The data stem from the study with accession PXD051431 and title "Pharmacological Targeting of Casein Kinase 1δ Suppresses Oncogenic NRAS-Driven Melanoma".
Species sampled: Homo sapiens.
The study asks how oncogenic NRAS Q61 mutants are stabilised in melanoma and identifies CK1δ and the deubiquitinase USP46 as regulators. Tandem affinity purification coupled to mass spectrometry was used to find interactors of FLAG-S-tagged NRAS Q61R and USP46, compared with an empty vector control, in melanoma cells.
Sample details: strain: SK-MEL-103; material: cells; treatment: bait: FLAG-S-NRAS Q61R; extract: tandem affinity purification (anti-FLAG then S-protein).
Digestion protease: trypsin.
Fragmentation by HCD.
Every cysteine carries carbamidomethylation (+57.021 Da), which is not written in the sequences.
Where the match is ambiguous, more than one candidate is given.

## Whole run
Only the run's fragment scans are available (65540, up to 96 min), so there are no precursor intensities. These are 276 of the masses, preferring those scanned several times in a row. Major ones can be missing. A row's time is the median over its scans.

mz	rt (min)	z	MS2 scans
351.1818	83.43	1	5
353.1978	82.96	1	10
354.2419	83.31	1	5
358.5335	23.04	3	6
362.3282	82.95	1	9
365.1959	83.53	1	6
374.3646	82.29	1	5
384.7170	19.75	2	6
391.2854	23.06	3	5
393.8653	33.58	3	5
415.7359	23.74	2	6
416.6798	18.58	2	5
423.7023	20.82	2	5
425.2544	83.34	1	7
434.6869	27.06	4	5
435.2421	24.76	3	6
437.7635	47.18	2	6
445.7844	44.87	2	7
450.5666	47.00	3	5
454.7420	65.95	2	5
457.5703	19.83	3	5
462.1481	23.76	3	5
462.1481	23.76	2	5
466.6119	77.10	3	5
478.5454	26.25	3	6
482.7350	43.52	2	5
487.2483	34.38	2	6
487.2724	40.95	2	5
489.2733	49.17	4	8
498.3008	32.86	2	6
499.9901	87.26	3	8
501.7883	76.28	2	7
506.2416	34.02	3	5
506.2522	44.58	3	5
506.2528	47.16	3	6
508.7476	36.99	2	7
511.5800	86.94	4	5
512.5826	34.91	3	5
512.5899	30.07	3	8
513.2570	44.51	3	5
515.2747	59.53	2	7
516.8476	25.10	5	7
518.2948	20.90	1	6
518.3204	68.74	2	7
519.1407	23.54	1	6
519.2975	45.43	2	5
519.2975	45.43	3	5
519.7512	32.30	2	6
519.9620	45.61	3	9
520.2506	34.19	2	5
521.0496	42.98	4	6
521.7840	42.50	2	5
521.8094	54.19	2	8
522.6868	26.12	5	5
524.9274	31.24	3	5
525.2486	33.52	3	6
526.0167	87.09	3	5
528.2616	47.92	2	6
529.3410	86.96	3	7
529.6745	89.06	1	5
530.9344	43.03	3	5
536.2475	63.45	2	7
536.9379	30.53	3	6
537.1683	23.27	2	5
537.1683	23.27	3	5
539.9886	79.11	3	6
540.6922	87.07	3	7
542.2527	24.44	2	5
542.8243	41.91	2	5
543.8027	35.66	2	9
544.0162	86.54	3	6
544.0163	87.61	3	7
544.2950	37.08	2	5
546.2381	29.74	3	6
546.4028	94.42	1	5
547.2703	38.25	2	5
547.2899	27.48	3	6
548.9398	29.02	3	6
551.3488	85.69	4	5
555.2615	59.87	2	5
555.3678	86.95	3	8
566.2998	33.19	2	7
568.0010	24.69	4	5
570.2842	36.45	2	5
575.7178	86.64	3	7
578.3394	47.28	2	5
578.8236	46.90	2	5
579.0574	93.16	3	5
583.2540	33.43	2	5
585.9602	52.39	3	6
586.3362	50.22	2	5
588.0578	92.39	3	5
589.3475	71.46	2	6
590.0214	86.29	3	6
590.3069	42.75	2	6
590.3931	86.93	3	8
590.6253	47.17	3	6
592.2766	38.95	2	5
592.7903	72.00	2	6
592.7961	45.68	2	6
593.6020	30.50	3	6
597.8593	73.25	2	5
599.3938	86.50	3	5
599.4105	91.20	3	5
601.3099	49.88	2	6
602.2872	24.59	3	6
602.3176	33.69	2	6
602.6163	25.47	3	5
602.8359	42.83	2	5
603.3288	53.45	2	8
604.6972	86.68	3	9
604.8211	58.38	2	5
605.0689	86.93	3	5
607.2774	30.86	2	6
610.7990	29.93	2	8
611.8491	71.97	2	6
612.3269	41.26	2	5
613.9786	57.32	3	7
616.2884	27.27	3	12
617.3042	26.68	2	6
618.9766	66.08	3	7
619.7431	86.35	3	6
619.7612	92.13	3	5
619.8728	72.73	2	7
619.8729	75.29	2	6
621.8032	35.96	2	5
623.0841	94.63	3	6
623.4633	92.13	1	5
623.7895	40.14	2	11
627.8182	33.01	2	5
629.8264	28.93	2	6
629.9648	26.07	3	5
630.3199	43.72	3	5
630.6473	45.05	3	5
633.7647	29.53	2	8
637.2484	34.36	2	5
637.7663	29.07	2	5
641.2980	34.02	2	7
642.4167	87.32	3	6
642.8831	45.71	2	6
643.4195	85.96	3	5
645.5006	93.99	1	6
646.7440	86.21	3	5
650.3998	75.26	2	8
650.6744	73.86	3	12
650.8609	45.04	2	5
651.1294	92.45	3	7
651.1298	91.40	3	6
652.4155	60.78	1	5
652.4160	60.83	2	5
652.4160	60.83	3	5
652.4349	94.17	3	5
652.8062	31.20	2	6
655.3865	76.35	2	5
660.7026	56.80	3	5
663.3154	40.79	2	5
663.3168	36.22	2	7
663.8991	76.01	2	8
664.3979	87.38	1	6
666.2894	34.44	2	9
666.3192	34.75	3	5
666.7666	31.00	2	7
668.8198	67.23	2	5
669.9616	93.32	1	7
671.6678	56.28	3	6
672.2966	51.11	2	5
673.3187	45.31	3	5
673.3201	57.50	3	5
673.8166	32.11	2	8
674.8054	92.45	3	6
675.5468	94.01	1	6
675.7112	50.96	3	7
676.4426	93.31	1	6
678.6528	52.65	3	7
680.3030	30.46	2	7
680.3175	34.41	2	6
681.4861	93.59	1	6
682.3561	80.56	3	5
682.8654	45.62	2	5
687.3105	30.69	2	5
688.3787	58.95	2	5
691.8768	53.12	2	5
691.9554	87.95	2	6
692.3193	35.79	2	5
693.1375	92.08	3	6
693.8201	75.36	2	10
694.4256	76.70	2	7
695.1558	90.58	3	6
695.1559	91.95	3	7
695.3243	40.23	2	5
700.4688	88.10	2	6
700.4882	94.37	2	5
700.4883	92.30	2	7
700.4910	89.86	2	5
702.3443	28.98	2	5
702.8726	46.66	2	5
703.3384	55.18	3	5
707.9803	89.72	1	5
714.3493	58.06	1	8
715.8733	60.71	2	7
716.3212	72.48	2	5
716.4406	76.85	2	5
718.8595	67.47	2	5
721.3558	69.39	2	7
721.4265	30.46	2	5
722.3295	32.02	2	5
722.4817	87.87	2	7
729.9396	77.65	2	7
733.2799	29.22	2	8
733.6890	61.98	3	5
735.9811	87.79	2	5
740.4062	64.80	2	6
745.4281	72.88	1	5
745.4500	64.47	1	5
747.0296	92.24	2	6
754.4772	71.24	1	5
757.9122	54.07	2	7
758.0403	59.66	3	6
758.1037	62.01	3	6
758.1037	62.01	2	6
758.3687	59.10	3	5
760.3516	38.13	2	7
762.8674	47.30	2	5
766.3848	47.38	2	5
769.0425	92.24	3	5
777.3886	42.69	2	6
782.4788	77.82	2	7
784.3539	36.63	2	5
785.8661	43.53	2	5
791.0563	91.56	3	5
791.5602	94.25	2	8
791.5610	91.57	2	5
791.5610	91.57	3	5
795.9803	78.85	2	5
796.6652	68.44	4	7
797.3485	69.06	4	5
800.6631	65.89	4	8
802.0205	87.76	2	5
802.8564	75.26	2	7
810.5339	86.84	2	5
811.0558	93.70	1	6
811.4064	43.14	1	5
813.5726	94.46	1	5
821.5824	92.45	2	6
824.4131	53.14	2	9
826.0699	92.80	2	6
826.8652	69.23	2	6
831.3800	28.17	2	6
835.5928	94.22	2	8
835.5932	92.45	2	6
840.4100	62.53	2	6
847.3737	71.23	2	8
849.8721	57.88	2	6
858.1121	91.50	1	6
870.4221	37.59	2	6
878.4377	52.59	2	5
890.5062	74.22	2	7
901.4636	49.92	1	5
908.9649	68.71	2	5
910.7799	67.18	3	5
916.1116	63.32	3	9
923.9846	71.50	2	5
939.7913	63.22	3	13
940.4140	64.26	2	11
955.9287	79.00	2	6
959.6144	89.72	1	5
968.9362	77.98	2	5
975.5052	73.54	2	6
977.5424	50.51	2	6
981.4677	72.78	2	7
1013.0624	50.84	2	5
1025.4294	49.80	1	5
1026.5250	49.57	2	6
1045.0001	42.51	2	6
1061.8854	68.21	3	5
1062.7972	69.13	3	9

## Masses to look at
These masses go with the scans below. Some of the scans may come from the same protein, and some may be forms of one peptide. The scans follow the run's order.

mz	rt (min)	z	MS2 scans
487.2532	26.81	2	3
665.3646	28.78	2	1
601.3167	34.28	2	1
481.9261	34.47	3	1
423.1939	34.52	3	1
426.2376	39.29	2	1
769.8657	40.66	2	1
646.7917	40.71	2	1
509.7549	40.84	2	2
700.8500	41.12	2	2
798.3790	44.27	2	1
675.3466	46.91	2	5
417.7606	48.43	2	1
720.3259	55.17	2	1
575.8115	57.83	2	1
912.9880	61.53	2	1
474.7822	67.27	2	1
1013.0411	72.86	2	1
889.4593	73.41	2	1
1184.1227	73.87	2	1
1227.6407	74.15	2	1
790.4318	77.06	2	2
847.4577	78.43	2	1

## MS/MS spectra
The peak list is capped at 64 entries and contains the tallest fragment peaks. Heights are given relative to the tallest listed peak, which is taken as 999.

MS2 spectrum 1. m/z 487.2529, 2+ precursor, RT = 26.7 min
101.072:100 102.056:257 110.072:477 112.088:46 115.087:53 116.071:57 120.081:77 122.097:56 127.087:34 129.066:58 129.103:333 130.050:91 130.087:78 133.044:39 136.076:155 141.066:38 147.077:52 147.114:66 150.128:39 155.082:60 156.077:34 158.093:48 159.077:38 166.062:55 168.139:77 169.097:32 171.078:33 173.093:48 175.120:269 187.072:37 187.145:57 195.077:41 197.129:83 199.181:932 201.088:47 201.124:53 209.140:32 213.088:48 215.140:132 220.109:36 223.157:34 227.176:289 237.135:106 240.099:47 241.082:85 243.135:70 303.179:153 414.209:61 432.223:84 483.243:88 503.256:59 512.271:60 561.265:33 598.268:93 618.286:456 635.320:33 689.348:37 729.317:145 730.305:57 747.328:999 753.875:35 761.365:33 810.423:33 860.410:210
Likeliest peptide: LLEGEEQR
Match confidence: 99%
Lower-ranked matches: none in contention
Source protein: Keratin, type II cuticular Hb6 (KRT86, O43790) (or a close relative), a common contaminant
Explained peaks: y1 +R = 175.120, y2 +Q = 303.179, y3 +E = 432.223, y4 +E = 561.265, y5 +G = 618.286, y6 +E = 747.328, y7 +L = 860.410, b2 +LL = 227.176, y1-NH3 = 158.093, y3-H2O = 414.209, y6-H2O = 729.317, y6-NH3 = 730.305, a2 = 199.181, int EG-CO = 159.077, int EG = 187.072, int LE-CO = 215.140, int LE = 243.135, imm. Q = 101.072, imm. E = 102.056, imm. R-NH3 = 112.088

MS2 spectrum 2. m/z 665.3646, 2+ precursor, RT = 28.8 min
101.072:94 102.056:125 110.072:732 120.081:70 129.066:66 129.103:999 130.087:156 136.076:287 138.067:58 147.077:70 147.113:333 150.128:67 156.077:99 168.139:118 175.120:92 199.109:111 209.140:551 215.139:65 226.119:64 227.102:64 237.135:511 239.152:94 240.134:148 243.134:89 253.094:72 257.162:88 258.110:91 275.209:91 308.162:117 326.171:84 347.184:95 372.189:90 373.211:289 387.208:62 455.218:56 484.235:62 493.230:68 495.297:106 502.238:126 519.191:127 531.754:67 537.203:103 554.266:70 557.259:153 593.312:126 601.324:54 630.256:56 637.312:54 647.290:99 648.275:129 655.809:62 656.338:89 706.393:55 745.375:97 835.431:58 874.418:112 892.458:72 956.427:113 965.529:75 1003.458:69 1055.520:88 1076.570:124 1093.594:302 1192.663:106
Likeliest peptide: HVQEVLEGYKK
Match confidence: 99%
Lower-ranked matches: none in contention
Source protein: Keratin, type II cuticular Hb6 (KRT86, O43790) (or a close relative), a common contaminant
Explained peaks: y1 +K = 147.113, y2 +K = 275.209, y4 +GY = 495.297, y8 = 965.529, y9 +Q = 1093.594, y10 +V = 1192.663, b2 +HV = 237.135, b5 +QEV = 593.312, b6 +L = 706.393, b7 +E = 835.431, b8 +G = 892.458, b9 +Y = 1055.520, y1-H2O = 129.103, y1-NH3 = 130.087, y9-NH3 = 1076.570, b3-H2O = 347.184, a2 = 209.140, int LE-CO = 215.139, int LE = 243.134, int QE = 258.110, imm. Q = 101.072, imm. E = 102.056, imm. H = 110.072, imm. Y = 136.076

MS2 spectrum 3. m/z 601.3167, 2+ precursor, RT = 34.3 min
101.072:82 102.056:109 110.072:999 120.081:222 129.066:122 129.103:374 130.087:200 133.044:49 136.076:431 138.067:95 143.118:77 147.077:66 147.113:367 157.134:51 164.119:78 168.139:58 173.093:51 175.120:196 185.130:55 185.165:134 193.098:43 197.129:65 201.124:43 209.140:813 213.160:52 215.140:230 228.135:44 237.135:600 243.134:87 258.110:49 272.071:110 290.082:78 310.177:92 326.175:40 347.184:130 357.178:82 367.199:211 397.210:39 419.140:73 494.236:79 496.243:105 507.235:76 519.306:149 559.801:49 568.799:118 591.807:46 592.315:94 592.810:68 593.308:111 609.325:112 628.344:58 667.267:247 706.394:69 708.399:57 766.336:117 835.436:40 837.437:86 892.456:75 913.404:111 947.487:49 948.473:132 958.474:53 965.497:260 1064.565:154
Relative to scan 2, the neutral mass is about 128.10 Da lighter. The peaks in common include that scan's b2, b5, b6, b7, b8 and y1. Shifted by that mass: scan 2's y4 to 367.199 (y3 here), y8 to 837.437 (y7 here), y9 to 965.497 (y8 here), y10 to 1064.565 (y9 here).
Likeliest peptide: HVQEVLEGYK
Match confidence: 99%
Lower-ranked matches: none in contention
Source protein: Keratin, type II cuticular Hb6 (KRT86, O43790) (or a close relative), a common contaminant
Explained peaks: y1 +K = 147.113, y2 +Y = 310.177, y3 +G = 367.199, y4 +E = 496.243, y5 +L = 609.325, y6 +V = 708.399, y7 +E = 837.437, y8 +Q = 965.497, y9 +V = 1064.565, b2 +HV = 237.135, b4 +QE = 494.236, b5 +V = 593.308, b6 +L = 706.394, b7 +E = 835.436, b8 +G = 892.456, y1-H2O = 129.103, y1-NH3 = 130.087, y8-H2O = 947.487, y8-NH3 = 948.473, b3-H2O = 347.184, a2 = 209.140, precursor-H2O 2+ = 592.315, int VL-CO = 185.165, int VL = 213.160, int LE-CO = 215.140, int VQ = 228.135, int LE = 243.134, int QE = 258.110, int VQE = 357.178, imm. Q = 101.072, imm. E = 102.056, imm. H = 110.072, imm. Y = 136.076

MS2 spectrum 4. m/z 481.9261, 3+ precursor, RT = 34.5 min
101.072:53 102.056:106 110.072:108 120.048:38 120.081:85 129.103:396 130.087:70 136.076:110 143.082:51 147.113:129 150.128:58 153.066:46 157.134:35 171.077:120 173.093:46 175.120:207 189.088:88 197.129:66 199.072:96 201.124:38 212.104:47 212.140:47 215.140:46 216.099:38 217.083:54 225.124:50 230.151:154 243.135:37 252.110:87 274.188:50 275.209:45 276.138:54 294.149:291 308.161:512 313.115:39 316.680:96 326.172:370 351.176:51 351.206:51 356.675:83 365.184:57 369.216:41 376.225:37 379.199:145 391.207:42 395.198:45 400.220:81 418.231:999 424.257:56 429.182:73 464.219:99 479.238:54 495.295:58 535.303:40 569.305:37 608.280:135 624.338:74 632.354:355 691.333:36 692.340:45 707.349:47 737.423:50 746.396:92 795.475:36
Relative to scan 2, this peptide measures about 114.04 Da heavier. Recurring here: scan 2's y1, y2 and y4. Shifted by that mass: scan 2's b2 to 351.176 (b3 here), b5 to 707.349 (b6 here).
Likeliest peptide: NHVQEVLEGYKK
Match confidence: 99%
Lower-ranked matches: none in contention
Source protein: Keratin, type II cuticular Hb6 (KRT86, O43790) (or a close relative), a common contaminant
Explained peaks: y1 +K = 147.113, y2 +K = 275.209, y4 +GY = 495.295, y5 +E = 624.338, y6 +L = 737.423, y6 2+ = 369.216, b2 +NH = 252.110, b3 +V = 351.176, b4 +Q = 479.238, b5 +E = 608.280, b6 +V = 707.349, y1-H2O = 129.103, y1-NH3 = 130.087, imm. Q = 101.072, imm. E = 102.056, imm. H = 110.072, imm. Y = 136.076

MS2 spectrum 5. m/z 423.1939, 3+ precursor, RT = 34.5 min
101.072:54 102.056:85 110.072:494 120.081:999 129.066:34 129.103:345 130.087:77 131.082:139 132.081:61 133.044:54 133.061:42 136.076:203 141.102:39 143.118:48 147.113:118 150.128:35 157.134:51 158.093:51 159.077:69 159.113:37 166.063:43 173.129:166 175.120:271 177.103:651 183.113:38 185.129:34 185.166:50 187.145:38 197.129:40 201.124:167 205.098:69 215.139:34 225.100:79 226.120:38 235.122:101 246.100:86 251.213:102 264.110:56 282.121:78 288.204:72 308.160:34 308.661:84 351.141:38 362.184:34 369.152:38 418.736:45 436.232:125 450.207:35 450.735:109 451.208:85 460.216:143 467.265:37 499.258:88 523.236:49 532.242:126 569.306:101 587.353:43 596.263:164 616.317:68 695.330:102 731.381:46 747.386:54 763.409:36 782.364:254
Likeliest peptide: GFGSHSVCGGFR
Match confidence: 99%
Lower-ranked matches: none in contention
Source protein: Keratin, type II cuticular Hb6 (KRT86, O43790) (or a close relative), a common contaminant
Explained peaks: y1 +R = 175.120, y4 +GGF = 436.232, y5 +C = 596.263, y6 +V = 695.330, y7 +S = 782.364, y8 2+ +H = 460.216, y10 2+ +GS = 532.242, b2 +GF = 205.098, y1-NH3 = 158.093, y3-NH3 = 362.184, y8-H2O 2+ = 451.208, y10-H2O 2+ = 523.236, a2 = 177.103, int SH = 225.100, int GSH-H2O = 264.110, int GSH = 282.121, int GSHS = 369.152, imm. H = 110.072, imm. F = 120.081, imm. C(cam) = 133.044

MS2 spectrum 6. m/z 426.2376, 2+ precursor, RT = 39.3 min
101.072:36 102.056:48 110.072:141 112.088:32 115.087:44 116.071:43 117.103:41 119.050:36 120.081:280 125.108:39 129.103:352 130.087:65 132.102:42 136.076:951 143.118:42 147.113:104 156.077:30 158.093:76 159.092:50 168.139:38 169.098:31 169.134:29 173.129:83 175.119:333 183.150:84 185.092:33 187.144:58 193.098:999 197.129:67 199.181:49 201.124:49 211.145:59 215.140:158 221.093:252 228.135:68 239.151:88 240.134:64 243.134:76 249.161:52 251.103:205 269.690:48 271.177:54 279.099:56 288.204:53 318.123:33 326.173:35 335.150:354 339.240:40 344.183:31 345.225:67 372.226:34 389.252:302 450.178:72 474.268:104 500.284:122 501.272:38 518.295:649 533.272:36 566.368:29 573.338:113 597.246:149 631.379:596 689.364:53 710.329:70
Likeliest peptide: GYIETLR
Match confidence: 99%
Lower-ranked matches: none in contention
Source protein: Keratin, type II cuticular Hb6 (KRT86, O43790) (or a close relative), a common contaminant
Explained peaks: y1 +R = 175.119, y2 +L = 288.204, y3 +T = 389.252, y4 +E = 518.295, y5 +I = 631.379, b2 +GY = 221.093, y1-NH3 = 158.093, y2-NH3 = 271.177, y3-NH3 = 372.226, y4-H2O = 500.284, y4-NH3 = 501.272, a2 = 193.098, int TL-CO = 187.144, int TL-H2O = 197.129, int TL = 215.140, int IE = 243.134, int IET-H2O = 326.173, int IET = 344.183, imm. E = 102.056, imm. R-NH3 = 112.088, imm. Y = 136.076

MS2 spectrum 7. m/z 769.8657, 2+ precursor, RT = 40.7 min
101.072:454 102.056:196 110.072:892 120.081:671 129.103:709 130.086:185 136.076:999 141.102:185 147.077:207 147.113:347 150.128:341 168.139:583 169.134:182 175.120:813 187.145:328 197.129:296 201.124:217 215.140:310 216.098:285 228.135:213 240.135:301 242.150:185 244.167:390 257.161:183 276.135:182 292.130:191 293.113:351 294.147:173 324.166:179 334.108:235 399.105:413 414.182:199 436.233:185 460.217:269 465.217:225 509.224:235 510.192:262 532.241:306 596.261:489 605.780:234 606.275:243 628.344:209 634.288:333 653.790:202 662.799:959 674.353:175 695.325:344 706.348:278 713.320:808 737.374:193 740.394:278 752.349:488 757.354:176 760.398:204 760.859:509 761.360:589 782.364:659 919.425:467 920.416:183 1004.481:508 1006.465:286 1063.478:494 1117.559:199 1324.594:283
Against scan 5, the neutral mass is about 271.16 Da heavier. The peaks in common include that scan's y1, y4, y5, y6, y7, y8 2+ and y10 2+.
Likeliest peptide: LTGGFGSHSVCGGFR
Match confidence: 99%
Lower-ranked matches: none in contention
Source protein: Keratin, type II cuticular Hb6 (KRT86, O43790) (or a close relative), a common contaminant
Explained peaks: y1 +R = 175.120, y4 +GGF = 436.233, y5 +C = 596.261, y6 +V = 695.325, y7 +S = 782.364, y8 +H = 919.425, y8 2+ = 460.217, y9 +S = 1006.465, y10 +G = 1063.478, y10 2+ = 532.241, y11 2+ +F = 605.780, y12 2+ +G = 634.288, y13 +G = 1324.594, y13 2+ = 662.799, y14 2+ +T = 713.320, b2 +LT = 215.140, b8 = 757.354, y13-H2O 2+ = 653.790, b2-H2O = 197.129, a2 = 187.145, a3 = 244.167, precursor-H2O 2+ = 760.859, precursor-NH3 2+ = 761.360, int TGG = 216.098, int FGS = 292.130, int HSV = 324.166, imm. H = 110.072, imm. F = 120.081

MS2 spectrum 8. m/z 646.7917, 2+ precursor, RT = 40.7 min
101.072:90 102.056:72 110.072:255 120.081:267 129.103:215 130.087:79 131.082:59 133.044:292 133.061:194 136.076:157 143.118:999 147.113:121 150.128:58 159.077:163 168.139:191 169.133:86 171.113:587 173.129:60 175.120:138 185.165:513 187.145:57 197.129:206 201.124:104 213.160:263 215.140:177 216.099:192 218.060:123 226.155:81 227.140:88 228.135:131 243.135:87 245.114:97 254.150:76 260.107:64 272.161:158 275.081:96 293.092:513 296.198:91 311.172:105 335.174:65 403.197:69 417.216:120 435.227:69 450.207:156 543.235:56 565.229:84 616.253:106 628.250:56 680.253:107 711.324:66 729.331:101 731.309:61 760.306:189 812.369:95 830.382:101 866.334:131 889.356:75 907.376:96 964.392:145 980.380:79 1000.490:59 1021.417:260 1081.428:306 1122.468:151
Likeliest peptide: GLTGGFGSHSVCGG
Match confidence: 99%
Lower-ranked matches: none in contention
Source protein: Keratin, type II cuticular Hb6 (KRT86, O43790) (or a close relative), a common contaminant
Explained peaks: y2 +GG = 133.061, y3 +C = 293.092, y6 +HSV = 616.253, y8 +GS = 760.306, y9 +F = 907.376, y10 +G = 964.392, y11 +G = 1021.417, y12 +T = 1122.468, b2 +GL = 171.113, b3 +T = 272.161, b11 = 1000.490, y3-H2O = 275.081, y9-H2O = 889.356, b3-H2O = 254.150, b4-H2O = 311.172, a2 = 143.118, int TG-CO = 131.082, int TG = 159.077, int LT-CO = 187.145, int LT-H2O = 197.129, int LT = 215.140, int TGG = 216.099, int CG = 218.060, int VC = 260.107, imm. H = 110.072, imm. F = 120.081, imm. C(cam) = 133.044

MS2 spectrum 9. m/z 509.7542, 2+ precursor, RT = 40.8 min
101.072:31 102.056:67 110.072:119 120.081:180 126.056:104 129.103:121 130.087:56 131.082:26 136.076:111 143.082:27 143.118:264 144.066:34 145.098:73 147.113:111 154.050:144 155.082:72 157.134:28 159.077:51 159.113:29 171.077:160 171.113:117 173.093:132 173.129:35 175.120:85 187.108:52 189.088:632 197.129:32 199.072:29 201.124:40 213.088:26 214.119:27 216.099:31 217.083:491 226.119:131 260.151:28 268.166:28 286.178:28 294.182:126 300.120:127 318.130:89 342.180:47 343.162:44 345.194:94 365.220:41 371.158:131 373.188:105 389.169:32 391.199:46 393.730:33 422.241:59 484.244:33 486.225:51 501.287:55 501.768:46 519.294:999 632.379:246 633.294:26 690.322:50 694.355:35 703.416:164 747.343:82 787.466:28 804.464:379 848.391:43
Compared with scan 8, this peptide measures about 274.07 Da lighter. Shared peaks include scan 8's b2. Shifted by that mass: scan 8's y6 to 342.180 (y3 here), y9 to 633.294 (y6 here), y10 to 690.322 (y7 here), y11 to 747.343 (y8 here), y12 to 848.391 (y9 here).
Likeliest peptide: GLTGGFGSHSV
Match confidence: 90%
Lower-ranked matches: none in contention
Source protein: Keratin, type II cuticular Hb6 (KRT86, O43790) (or a close relative), a common contaminant
Explained peaks: y3 +HSV = 342.180, y6 +FGS = 633.294, y7 +G = 690.322, y8 +G = 747.343, y9 +T = 848.391, b2 +GL = 171.113, y2-H2O = 187.108, a2 = 143.118, imm. H = 110.072, imm. F = 120.081

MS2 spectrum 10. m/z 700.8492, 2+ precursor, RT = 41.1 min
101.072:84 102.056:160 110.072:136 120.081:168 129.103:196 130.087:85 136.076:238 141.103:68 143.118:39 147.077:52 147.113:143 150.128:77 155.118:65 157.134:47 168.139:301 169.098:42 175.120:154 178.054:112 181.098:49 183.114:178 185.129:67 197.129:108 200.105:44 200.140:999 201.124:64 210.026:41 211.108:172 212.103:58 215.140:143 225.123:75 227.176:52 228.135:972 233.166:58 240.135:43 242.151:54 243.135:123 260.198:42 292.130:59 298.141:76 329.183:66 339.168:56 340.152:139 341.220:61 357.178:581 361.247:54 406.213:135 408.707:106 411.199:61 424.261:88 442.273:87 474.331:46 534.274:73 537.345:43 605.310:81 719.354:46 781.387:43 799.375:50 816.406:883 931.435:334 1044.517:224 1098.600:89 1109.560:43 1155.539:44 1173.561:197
Likeliest peptide: NLEIDPNAQCVK
Match confidence: 99%
Lower-ranked matches: none in contention
Source protein: Keratin, type II cuticular Hb6 (KRT86, O43790) (or a close relative), a common contaminant
Explained peaks: y1 +K = 147.113, y3 +CV = 406.213, y4 +Q = 534.274, y5 +A = 605.310, y6 +N = 719.354, y7 +P = 816.406, y7 2+ = 408.707, y8 +D = 931.435, y9 +I = 1044.517, y10 +E = 1173.561, b2 +NL = 228.135, b3 +E = 357.178, y1-H2O = 129.103, y1-NH3 = 130.087, y7-NH3 = 799.375, b2-NH3 = 211.108, b3-H2O = 339.168, b3-NH3 = 340.152, a2 = 200.140, a3 = 329.183, int AQ = 200.105, int PN = 212.103, int LE-CO = 215.140, int LE-H2O = 225.123, int LE = 243.135, int PNAQ = 411.199, imm. Q = 101.072, imm. E = 102.056

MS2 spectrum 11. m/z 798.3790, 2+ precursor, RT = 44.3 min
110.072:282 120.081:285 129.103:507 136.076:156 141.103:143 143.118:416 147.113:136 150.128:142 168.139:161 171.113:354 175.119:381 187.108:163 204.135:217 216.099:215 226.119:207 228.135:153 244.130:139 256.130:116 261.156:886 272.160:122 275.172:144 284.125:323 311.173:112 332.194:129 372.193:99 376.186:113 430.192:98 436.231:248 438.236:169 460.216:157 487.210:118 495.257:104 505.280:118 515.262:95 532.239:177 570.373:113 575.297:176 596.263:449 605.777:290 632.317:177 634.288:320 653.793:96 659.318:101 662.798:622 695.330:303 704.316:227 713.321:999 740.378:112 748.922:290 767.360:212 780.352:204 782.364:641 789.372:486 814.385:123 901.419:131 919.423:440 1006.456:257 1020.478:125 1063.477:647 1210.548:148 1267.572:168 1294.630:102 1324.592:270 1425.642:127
Against scan 7, the neutral mass is about 57.03 Da heavier. Recurring here: that scan's y9, y10, y10 2+, y11 2+, y12 2+, y13, y13 2+ and y14 2+. Shifted by that mass: scan 7's b2 to 272.160 (b3 here), b8 to 814.385 (b9 here).
Likeliest peptide: GLTGGFGSHSVCGGFR
Match confidence: 99%
Lower-ranked matches: none in contention
Source protein: Keratin, type II cuticular Hb6 (KRT86, O43790) (or a close relative), a common contaminant
Explained peaks: y1 +R = 175.119, y4 +GGF = 436.231, y5 +C = 596.263, y6 +V = 695.330, y7 +S = 782.364, y8 +H = 919.423, y8 2+ = 460.216, y9 +S = 1006.456, y10 +G = 1063.477, y10 2+ = 532.239, y11 +F = 1210.548, y11 2+ = 605.777, y12 +G = 1267.572, y12 2+ = 634.288, y13 +G = 1324.592, y13 2+ = 662.798, y14 +T = 1425.642, y14 2+ = 713.321, b2 +GL = 171.113, b3 +T = 272.160, b9 = 814.385, b10 +S = 901.419, y13-H2O 2+ = 653.793, y14-H2O 2+ = 704.316, b4-H2O = 311.173, b6-H2O = 515.262, b8-H2O = 659.318, a2 = 143.118, precursor-H2O 2+ = 789.372, int SV = 187.108, int TGG = 216.099, imm. H = 110.072, imm. F = 120.081

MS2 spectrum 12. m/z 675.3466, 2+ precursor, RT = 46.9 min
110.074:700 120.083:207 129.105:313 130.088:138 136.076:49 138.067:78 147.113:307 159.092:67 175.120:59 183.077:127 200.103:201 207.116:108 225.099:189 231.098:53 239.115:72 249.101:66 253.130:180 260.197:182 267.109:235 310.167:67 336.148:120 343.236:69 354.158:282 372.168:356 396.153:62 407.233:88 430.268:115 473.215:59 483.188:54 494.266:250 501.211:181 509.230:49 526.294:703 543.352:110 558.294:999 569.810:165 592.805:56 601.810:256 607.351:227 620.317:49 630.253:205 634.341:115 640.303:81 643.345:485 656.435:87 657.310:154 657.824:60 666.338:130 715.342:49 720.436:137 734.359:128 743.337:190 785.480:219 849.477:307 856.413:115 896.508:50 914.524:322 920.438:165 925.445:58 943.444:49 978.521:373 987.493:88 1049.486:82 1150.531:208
Likeliest peptide: EHFSEVFVDLK
Match confidence: 90%
Lower-ranked matches: none in contention
Source protein: 5'-3' exoribonuclease 1 (XRN1, Q8IZH2)
Explained peaks: y1 +K = 147.113, y2 +L = 260.197, y6 = 720.436, y7 +E = 849.477, b2 +EH = 267.109, b4 +FS = 501.211, b5 +E = 630.253, y1-NH3 = 130.088, y10-H2O 2+ = 601.810, b2-H2O = 249.101, a2 = 239.115, a4 = 473.215, precursor-H2O 2+ = 666.338, int HFS-H2O = 354.158, int HFS = 372.168, imm. H = 110.074, imm. F = 120.083

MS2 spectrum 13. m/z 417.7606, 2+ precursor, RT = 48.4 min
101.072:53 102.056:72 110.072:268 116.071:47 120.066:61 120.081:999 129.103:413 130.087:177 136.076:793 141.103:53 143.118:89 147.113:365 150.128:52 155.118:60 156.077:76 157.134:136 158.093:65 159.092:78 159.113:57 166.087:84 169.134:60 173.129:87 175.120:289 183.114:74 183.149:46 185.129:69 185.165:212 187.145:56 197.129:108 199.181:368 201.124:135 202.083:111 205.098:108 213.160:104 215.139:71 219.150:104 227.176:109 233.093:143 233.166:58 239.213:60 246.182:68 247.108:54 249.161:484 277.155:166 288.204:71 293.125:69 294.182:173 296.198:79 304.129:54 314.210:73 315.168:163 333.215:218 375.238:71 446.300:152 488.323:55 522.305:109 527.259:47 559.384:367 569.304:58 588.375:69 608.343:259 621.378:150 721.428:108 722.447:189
Likeliest peptide: IISNLFK
Match confidence: 95%
Lower-ranked matches: none in contention
Source protein: CD81 antigen (CD81, P60033)
Explained peaks: y1 +K = 147.113, y2 +F = 294.182, y5 +SNL = 608.343, y6 +I = 721.428, b2 +II = 227.176, b3 +S = 314.210, y1-H2O = 129.103, y1-NH3 = 130.087, y2-NH3 = 277.155, b3-H2O = 296.198, a2 = 199.181, int ISN = 315.168, imm. F = 120.081

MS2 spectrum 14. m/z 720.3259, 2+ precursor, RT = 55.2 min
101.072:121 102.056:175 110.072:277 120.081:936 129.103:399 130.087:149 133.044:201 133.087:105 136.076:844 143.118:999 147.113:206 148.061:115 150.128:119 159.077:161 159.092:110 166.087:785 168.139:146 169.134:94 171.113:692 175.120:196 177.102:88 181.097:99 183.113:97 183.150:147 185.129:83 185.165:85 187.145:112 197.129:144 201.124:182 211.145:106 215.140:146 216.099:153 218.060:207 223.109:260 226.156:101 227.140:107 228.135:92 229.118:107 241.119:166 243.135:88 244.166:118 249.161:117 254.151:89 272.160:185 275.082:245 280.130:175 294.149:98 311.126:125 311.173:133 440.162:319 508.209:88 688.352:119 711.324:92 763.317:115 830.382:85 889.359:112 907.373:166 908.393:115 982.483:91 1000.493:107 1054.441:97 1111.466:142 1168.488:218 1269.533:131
Relative to scan 8, the neutral mass is about 147.07 Da heavier. Shared peaks include that scan's b2, b3 and b11. Shifted by that mass: scan 8's y2 to 280.130 (y3 here), y3 to 440.162 (y4 here), y6 to 763.317 (y7 here), y8 to 907.373 (y9 here), y9 to 1054.441 (y10 here).
Likeliest peptide: GLTGGFGSHSVCGGF
Match confidence: 99%
Lower-ranked matches: none in contention
Source protein: Keratin, type II cuticular Hb6 (KRT86, O43790) (or a close relative), a common contaminant
Explained peaks: y1 +F = 166.087, y2 +G = 223.109, y3 +G = 280.130, y4 +C = 440.162, y7 +HSV = 763.317, y9 +GS = 907.373, y10 +F = 1054.441, y11 +G = 1111.466, y12 +G = 1168.488, y13 +T = 1269.533, b2 +GL = 171.113, b3 +T = 272.160, b11 = 1000.493, y9-H2O = 889.359, b3-H2O = 254.151, b4-H2O = 311.173, b11-H2O = 982.483, a2 = 143.118, a3 = 244.166, precursor-H2O 2+ = 711.324, int TG = 159.077, int LT-CO = 187.145, int LT-H2O = 197.129, int LT = 215.140, int TGG = 216.099, int CG = 218.060, int CGG = 275.082, imm. H = 110.072, imm. F = 120.081, imm. C(cam) = 133.044

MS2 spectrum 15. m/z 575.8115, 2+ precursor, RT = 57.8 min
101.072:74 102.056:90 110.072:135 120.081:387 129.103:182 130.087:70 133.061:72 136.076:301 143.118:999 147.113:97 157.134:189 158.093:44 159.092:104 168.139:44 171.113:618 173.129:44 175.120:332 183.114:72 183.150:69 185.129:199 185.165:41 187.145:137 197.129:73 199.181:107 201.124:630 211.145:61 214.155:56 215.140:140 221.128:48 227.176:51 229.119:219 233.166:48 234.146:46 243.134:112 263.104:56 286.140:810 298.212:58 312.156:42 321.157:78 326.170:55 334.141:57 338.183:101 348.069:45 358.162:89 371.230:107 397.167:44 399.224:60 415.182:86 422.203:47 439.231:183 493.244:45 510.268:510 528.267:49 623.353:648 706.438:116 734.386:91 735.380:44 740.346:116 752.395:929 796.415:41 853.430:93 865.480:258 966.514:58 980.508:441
Likeliest peptide: GLDIEIATYR
Match confidence: 99%
Lower-ranked matches: none in contention
Source protein: Keratin, type II cuticular Hb6 (KRT86, O43790) (or a close relative), a common contaminant
Explained peaks: y1 +R = 175.120, y2 +Y = 338.183, y3 +T = 439.231, y4 +A = 510.268, y5 +I = 623.353, y6 +E = 752.395, y7 +I = 865.480, y8 +D = 980.508, b2 +GL = 171.113, b3 +D = 286.140, b4 +I = 399.224, b5 +E = 528.267, y1-NH3 = 158.093, y2-NH3 = 321.157, y3-NH3 = 422.203, y4-NH3 = 493.244, y6-H2O = 734.386, a2 = 143.118, a4 = 371.230, int IA-CO = 157.134, int IA = 185.129, int LD-CO = 201.124, int IE-CO = 215.140, int LD = 229.119, int IE = 243.134, int DIE = 358.162, imm. E = 102.056, imm. Y = 136.076

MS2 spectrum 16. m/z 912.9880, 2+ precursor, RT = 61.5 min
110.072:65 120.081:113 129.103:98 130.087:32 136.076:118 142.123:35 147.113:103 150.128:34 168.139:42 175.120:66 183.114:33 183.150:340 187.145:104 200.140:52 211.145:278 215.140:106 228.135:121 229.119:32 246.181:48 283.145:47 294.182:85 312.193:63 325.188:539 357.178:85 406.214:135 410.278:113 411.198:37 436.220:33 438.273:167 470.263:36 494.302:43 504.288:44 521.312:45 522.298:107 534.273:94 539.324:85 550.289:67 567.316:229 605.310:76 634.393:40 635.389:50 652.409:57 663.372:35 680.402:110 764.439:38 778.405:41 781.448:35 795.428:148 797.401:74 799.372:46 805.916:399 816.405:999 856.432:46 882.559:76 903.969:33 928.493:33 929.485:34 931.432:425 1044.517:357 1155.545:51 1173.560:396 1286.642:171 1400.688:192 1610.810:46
Relative to scan 10, the neutral mass is about 424.28 Da heavier. The peaks in common include scan 10's y1, y3, y4, y5, y7, y8, y9 and y10. Shifted by that mass: scan 10's b2 to 652.409 (b6 here), b3 to 781.448 (b7 here).
Likeliest peptide: LTPLNLEIDPNAQCVK
Match confidence: 99%
Lower-ranked matches: none in contention
Source protein: Keratin, type II cuticular Hb6 (KRT86, O43790) (or a close relative), a common contaminant
Explained peaks: y1 +K = 147.113, y2 +V = 246.181, y3 +C = 406.214, y4 +Q = 534.273, y5 +A = 605.310, y7 +PN = 816.405, y8 +D = 931.432, y9 +I = 1044.517, y10 +E = 1173.560, y11 +L = 1286.642, y12 +N = 1400.688, y14 2+ +PL = 805.916, y15 2+ +T = 856.432, b2 +LT = 215.140, b3 +P = 312.193, b5 +LN = 539.324, b6 +L = 652.409, b7 +E = 781.448, y1-H2O = 129.103, y1-NH3 = 130.087, y7-NH3 = 799.372, y10-H2O = 1155.545, y14-NH3 2+ = 797.401, b3-H2O = 294.182, b5-H2O = 521.312, b5-NH3 = 522.298, b6-H2O = 634.393, a2 = 187.145, precursor-H2O 2+ = 903.969, int PL-CO = 183.150, int LN-CO = 200.140, int PL = 211.145, int LN = 228.135, int ID = 229.119, int PLN = 325.188, int NLE = 357.178, int PNAQ = 411.198, int PLNL = 438.273, int LNLE = 470.263, int PLNLE = 567.316, int PLNLEI = 680.402

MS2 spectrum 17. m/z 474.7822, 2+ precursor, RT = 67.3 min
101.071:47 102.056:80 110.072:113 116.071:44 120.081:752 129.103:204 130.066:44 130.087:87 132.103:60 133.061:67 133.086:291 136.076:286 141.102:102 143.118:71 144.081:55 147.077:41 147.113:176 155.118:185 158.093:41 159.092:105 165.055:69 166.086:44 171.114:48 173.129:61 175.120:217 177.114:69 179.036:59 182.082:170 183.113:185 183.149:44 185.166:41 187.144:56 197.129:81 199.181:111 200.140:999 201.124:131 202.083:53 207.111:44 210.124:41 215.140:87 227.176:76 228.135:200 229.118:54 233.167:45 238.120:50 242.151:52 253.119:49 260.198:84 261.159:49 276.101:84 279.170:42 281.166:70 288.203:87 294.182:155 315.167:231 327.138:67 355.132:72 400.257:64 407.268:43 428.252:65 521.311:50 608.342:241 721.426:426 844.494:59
Compared with scan 13, the neutral mass is about 114.04 Da heavier. Recurring here: scan 13's y1, y2, y5 and y6. Shifted by that mass: scan 13's b3 to 428.252 (b4 here).
Likeliest peptide: NIISNLFK
Match confidence: 99%
Lower-ranked matches: none in contention
Source protein: CD81 antigen (CD81, P60033)
Explained peaks: y1 +K = 147.113, y2 +F = 294.182, y3 +L = 407.268, y4 +N = 521.311, y4 2+ = 261.159, y5 +S = 608.342, y6 +I = 721.426, b2 +NI = 228.135, b4 +IS = 428.252, y1-H2O = 129.103, y1-NH3 = 130.087, b2-H2O = 210.124, a2 = 200.140, a4 = 400.257, int IS-CO = 173.129, int IS-H2O = 183.113, int II-CO = 199.181, int IS = 201.124, int SN = 202.083, int II = 227.176, int ISN = 315.167, imm. F = 120.081

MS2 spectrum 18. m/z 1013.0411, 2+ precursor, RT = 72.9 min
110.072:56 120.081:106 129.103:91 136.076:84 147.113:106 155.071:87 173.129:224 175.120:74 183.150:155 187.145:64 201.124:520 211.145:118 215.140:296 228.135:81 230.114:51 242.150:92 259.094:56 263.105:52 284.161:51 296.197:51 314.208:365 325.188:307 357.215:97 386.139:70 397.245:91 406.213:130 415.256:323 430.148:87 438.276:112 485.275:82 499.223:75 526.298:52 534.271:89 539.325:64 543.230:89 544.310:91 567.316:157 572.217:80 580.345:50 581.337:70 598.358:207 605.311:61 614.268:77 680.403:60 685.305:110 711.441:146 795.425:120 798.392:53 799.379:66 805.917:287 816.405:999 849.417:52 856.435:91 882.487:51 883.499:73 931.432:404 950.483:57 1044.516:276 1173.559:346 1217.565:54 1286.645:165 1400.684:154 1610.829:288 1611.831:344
Compared with scan 16, the neutral mass is about 200.11 Da heavier. Shared peaks include scan 16's y7, y8, y9, y10, y11, y12, y14 2+ and y15 2+. Shifted by that mass: that scan's b2 to 415.256 (b4 here).
Likeliest peptide: SLLTPLNLEIDPNAQCVK
Match confidence: 99%
Lower-ranked matches: none in contention
Source protein: Keratin, type II cuticular Hb6 (KRT86, O43790) (or a close relative), a common contaminant
Explained peaks: y1 +K = 147.113, y3 +CV = 406.213, y4 +Q = 534.271, y5 +A = 605.311, y7 +PN = 816.405, y8 +D = 931.432, y9 +I = 1044.516, y10 +E = 1173.559, y11 +L = 1286.645, y12 +N = 1400.684, y14 +PL = 1610.829, y14 2+ = 805.917, y15 2+ +T = 856.435, b2 +SL = 201.124, b3 +L = 314.208, b4 +T = 415.256, y1-H2O = 129.103, y7-NH3 = 799.379, b3-H2O = 296.197, b4-H2O = 397.245, a2 = 173.129, int PL-CO = 183.150, int LT-CO = 187.145, int PL = 211.145, int LT = 215.140, int LN = 228.135, int PLN = 325.188, int PLNLE = 567.316, int PLNLEI = 680.403, y14 isotope = 1611.831

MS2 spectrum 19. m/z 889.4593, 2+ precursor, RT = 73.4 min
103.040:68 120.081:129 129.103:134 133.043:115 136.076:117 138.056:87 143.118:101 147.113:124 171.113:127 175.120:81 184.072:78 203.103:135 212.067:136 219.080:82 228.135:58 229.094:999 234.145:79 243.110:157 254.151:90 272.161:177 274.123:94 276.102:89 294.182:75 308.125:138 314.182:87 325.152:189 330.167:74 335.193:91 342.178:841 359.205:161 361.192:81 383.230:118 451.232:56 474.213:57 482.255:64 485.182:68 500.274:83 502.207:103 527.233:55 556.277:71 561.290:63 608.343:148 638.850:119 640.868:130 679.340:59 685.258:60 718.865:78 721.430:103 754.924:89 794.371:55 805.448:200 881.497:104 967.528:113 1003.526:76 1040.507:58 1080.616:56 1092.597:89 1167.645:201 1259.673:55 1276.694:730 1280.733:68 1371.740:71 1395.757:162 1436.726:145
Compared with scan 17, this peptide measures about 829.35 Da heavier. Shared peaks include that scan's y1, y2, y5 and y6.
Likeliest peptide: NNLCPSGSNIISNLFK
Match confidence: 99%
Lower-ranked matches: none in contention
Source protein: CD81 antigen (CD81, P60033)
Explained peaks: y1 +K = 147.113, y2 +F = 294.182, y5 +SNL = 608.343, y6 +I = 721.430, y12 = 1276.694, y12 2+ = 638.850, y13 +C = 1436.726, y13 2+ = 718.865, b2 +NN = 229.094, b3 +L = 342.178, b4 +C = 502.207, y1-H2O = 129.103, y12-NH3 = 1259.673, b2-NH3 = 212.067, b3-NH3 = 325.152, b4-NH3 = 485.182, a3 = 314.182, a4 = 474.213, int NL = 228.135, int LC = 274.123, int PSGSNI = 556.277, imm. F = 120.081, imm. C(cam) = 133.043

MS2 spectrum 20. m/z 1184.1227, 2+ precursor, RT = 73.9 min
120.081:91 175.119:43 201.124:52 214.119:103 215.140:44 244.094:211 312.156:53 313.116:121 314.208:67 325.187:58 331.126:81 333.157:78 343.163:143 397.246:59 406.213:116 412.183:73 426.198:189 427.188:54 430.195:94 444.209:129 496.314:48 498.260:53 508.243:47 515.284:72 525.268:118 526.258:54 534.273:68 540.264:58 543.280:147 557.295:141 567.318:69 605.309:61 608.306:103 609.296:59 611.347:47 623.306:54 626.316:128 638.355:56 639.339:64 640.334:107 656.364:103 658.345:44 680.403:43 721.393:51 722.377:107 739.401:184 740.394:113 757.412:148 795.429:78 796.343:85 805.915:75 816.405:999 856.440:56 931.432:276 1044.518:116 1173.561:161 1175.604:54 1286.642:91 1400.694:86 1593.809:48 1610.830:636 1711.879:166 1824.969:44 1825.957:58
Against scan 18, this peptide measures about 342.16 Da heavier. Shared peaks include that scan's y8, y9, y10, y11, y12, y14, y14 2+ and y15 2+. Shifted by that mass: scan 18's b2 to 543.280 (b5 here), b3 to 656.364 (b6 here), b4 to 757.412 (b7 here).
Likeliest peptide: VNESLLTPLNLEIDPNAQCVK
Match confidence: 99%
Lower-ranked matches: none in contention
Source protein: Keratin, type II cuticular Hb6 (KRT86, O43790) (or a close relative), a common contaminant
Explained peaks: y3 +CVK = 406.213, y4 +Q = 534.273, y5 +A = 605.309, y7 +PN = 816.405, y8 +D = 931.432, y9 +I = 1044.518, y10 +E = 1173.561, y11 +L = 1286.642, y12 +N = 1400.694, y14 +PL = 1610.830, y14 2+ = 805.915, y15 +T = 1711.879, y15 2+ = 856.440, y16 +L = 1824.969, b2 +VN = 214.119, b3 +E = 343.163, b4 +S = 430.195, b5 +L = 543.280, b6 +L = 656.364, b7 +T = 757.412, y14-NH3 = 1593.809, b4-H2O = 412.183, b5-H2O = 525.268, b5-NH3 = 526.258, b6-H2O = 638.355, b6-NH3 = 639.339, b7-H2O = 739.401, a5 = 515.284, precursor-NH3 2+ = 1175.604, int SL = 201.124, int LT = 215.140, int NE = 244.094, int NES-H2O = 313.116, int SLL = 314.208, int PLN = 325.187, int NES = 331.126, int NESL = 444.209, int PLNLE = 567.318, int PLNLEI = 680.403, y16 isotope = 1825.957

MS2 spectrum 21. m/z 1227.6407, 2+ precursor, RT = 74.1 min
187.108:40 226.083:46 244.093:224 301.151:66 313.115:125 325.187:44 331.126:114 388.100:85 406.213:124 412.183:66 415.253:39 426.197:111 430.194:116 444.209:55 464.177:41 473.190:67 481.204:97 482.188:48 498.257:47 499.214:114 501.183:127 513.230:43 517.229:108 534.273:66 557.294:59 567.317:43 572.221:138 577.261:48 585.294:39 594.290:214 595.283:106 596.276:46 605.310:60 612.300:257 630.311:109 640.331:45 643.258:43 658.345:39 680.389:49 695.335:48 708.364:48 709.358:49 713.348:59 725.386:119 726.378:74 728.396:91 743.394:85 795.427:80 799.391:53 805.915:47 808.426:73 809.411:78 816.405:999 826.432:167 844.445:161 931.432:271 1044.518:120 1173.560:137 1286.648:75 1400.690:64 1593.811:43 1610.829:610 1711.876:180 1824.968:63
Relative to scan 20, the neutral mass is about 87.04 Da heavier. Recurring here: scan 20's y9, y10, y11, y12, y14, y14 2+, y15 and y16. Moved by the same mass: that scan's b2 to 301.151 (b3 here), b3 to 430.194 (b4 here), b4 to 517.229 (b5 here), b5 to 630.311 (b6 here), b6 to 743.394 (b7 here).
Likeliest peptide: SVNESLLTPLNLEIDPNAQCVK
Match confidence: 99%
Lower-ranked matches: none in contention
Source protein: Keratin, type II cuticular Hb6 (KRT86, O43790) (or a close relative), a common contaminant
Explained peaks: y3 +CVK = 406.213, y4 +Q = 534.273, y5 +A = 605.310, y7 +PN = 816.405, y8 +D = 931.432, y9 +I = 1044.518, y10 +E = 1173.560, y11 +L = 1286.648, y12 +N = 1400.690, y14 +PL = 1610.829, y14 2+ = 805.915, y15 +T = 1711.876, y16 +L = 1824.968, b2 +SV = 187.108, b3 +N = 301.151, b4 +E = 430.194, b5 +S = 517.229, b6 +L = 630.311, b7 +L = 743.394, b8 +T = 844.445, y14-NH3 = 1593.811, b4-H2O = 412.183, b5-H2O = 499.214, b6-H2O = 612.300, b7-H2O = 725.386, b8-H2O = 826.432, int NE-H2O = 226.083, int NE = 244.093, int NES-H2O = 313.115, int PLN = 325.187, int NES = 331.126, int NESL = 444.209, int PLNLE = 567.317

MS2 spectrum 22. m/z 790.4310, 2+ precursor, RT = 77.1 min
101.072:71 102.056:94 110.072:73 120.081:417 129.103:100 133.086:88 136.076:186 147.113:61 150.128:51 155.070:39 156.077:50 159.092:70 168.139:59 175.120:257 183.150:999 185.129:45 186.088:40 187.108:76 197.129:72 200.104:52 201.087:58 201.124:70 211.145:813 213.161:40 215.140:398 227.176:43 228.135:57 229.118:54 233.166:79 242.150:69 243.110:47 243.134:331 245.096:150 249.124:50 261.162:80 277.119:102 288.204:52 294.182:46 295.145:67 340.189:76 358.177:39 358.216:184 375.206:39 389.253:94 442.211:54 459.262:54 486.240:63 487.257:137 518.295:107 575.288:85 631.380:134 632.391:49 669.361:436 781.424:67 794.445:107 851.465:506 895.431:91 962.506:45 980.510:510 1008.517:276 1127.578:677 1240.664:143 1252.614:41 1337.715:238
Relative to scan 6, this peptide measures about 728.39 Da heavier. Recurring here: that scan's y1, y2, y3, y4 and y5.
Likeliest peptide: LEPLFEGYIETLR
Match confidence: 99%
Lower-ranked matches: none in contention
Source protein: Keratin, type II cuticular Hb6 (KRT86, O43790) (or a close relative), a common contaminant
Explained peaks: y1 +R = 175.120, y2 +L = 288.204, y3 +T = 389.253, y4 +E = 518.295, y5 +I = 631.380, y6 +Y = 794.445, y7 +G = 851.465, y8 +E = 980.510, y9 +F = 1127.578, y10 +L = 1240.664, y11 +P = 1337.715, y11 2+ = 669.361, b2 +LE = 243.134, b3 +P = 340.189, y8-H2O = 962.506, a2 = 215.140, precursor-H2O 2+ = 781.424, int PL-CO = 183.150, int PL = 211.145, int LF-CO = 233.166, int FE-CO = 249.124, int LF = 261.162, int FE = 277.119, int PLF = 358.216, int EPLF = 487.257, imm. E = 102.056, imm. F = 120.081, imm. Y = 136.076

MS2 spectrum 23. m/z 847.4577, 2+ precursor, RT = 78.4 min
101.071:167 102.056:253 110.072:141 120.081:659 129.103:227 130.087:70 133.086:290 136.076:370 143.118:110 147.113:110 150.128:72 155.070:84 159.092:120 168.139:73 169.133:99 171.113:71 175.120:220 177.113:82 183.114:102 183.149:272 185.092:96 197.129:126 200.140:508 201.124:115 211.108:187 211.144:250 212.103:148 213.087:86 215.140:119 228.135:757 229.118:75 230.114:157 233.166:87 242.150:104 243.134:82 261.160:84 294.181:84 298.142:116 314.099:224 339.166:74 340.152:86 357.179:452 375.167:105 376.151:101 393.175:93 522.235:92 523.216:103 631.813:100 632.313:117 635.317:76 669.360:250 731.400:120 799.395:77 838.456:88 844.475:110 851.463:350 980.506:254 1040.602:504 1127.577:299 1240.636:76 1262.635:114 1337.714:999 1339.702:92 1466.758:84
Against scan 22, the neutral mass is about 114.05 Da heavier. Recurring here: scan 22's y1, y7, y8, y9, y11 and y11 2+. Shifted by that mass: scan 22's b2 to 357.179 (b3 here).
Likeliest peptide: NLEPLFEGYIETLR
Match confidence: 90%
Lower-ranked matches: none in contention
Source protein: Keratin, type II cuticular Hb6 (KRT86, O43790) (or a close relative), a common contaminant
Explained peaks: y1 +R = 175.120, y7 = 851.463, y8 +E = 980.506, y9 +F = 1127.577, y11 +PL = 1337.714, y11 2+ = 669.360, y12 +E = 1466.758, b2 +NL = 228.135, b3 +E = 357.179, b2-NH3 = 211.108, b3-H2O = 339.166, b3-NH3 = 340.152, a2 = 200.140, int PL-CO = 183.149, int TL-H2O = 197.129, int PL = 211.144, int TL = 215.140, int LF-CO = 233.166, int LE = 243.134, int LF = 261.160, imm. E = 102.056, imm. F = 120.081, imm. Y = 136.076

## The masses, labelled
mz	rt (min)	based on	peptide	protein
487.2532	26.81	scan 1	LLEGEEQR	KRT86 (or a close relative), a contaminant
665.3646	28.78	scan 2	HVQEVLEGYKK	KRT86 (or a close relative), a contaminant
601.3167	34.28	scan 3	HVQEVLEGYK	KRT86 (or a close relative), a contaminant
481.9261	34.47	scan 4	NHVQEVLEGYKK	KRT86 (or a close relative), a contaminant
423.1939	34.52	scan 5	GFGSHSVCGGFR	KRT86 (or a close relative), a contaminant
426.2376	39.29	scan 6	GYIETLR	KRT86 (or a close relative), a contaminant
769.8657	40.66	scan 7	LTGGFGSHSVCGGFR	KRT86 (or a close relative), a contaminant
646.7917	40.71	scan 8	GLTGGFGSHSVCGG	KRT86 (or a close relative), a contaminant
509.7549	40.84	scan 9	GLTGGFGSHSV	KRT86 (or a close relative), a contaminant
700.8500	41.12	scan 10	NLEIDPNAQCVK	KRT86 (or a close relative), a contaminant
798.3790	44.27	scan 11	GLTGGFGSHSVCGGFR	KRT86 (or a close relative), a contaminant
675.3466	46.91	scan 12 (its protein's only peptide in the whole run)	EHFSEVFVDLK	XRN1 (rests on one peptide)
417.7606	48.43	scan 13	IISNLFK	CD81
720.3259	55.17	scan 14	GLTGGFGSHSVCGGF	KRT86 (or a close relative), a contaminant
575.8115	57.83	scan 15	GLDIEIATYR	KRT86 (or a close relative), a contaminant
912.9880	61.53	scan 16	LTPLNLEIDPNAQCVK	KRT86 (or a close relative), a contaminant
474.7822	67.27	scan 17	NIISNLFK	CD81
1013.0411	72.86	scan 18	SLLTPLNLEIDPNAQCVK	KRT86 (or a close relative), a contaminant
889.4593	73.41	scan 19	NNLCPSGSNIISNLFK	CD81
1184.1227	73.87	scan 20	VNESLLTPLNLEIDPNAQCVK	KRT86 (or a close relative), a contaminant
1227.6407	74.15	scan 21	SVNESLLTPLNLEIDPNAQCVK	KRT86 (or a close relative), a contaminant
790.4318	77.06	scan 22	LEPLFEGYIETLR	KRT86 (or a close relative), a contaminant
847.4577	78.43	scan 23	NLEPLFEGYIETLR	KRT86 (or a close relative), a contaminant

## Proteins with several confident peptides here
- Scans 1, 2, 3, 4, 5, 6, 7, 8, 9, 10, 11, 14, 15, 16, 18, 20, 21, 22 and 23: 19 peptides of Keratin, type II cuticular Hb6 (KRT86, O43790), a common contaminant. These scans cover residues 40-55, 82-103, 150-163, 181-192, 398-407 and 409-416 of its 486 residues. Each could also come from a close relative.
- Scans 13, 17 and 19: 3 peptides of CD81 antigen (CD81, P60033). These scans cover residues 172-187 of its 236 residues.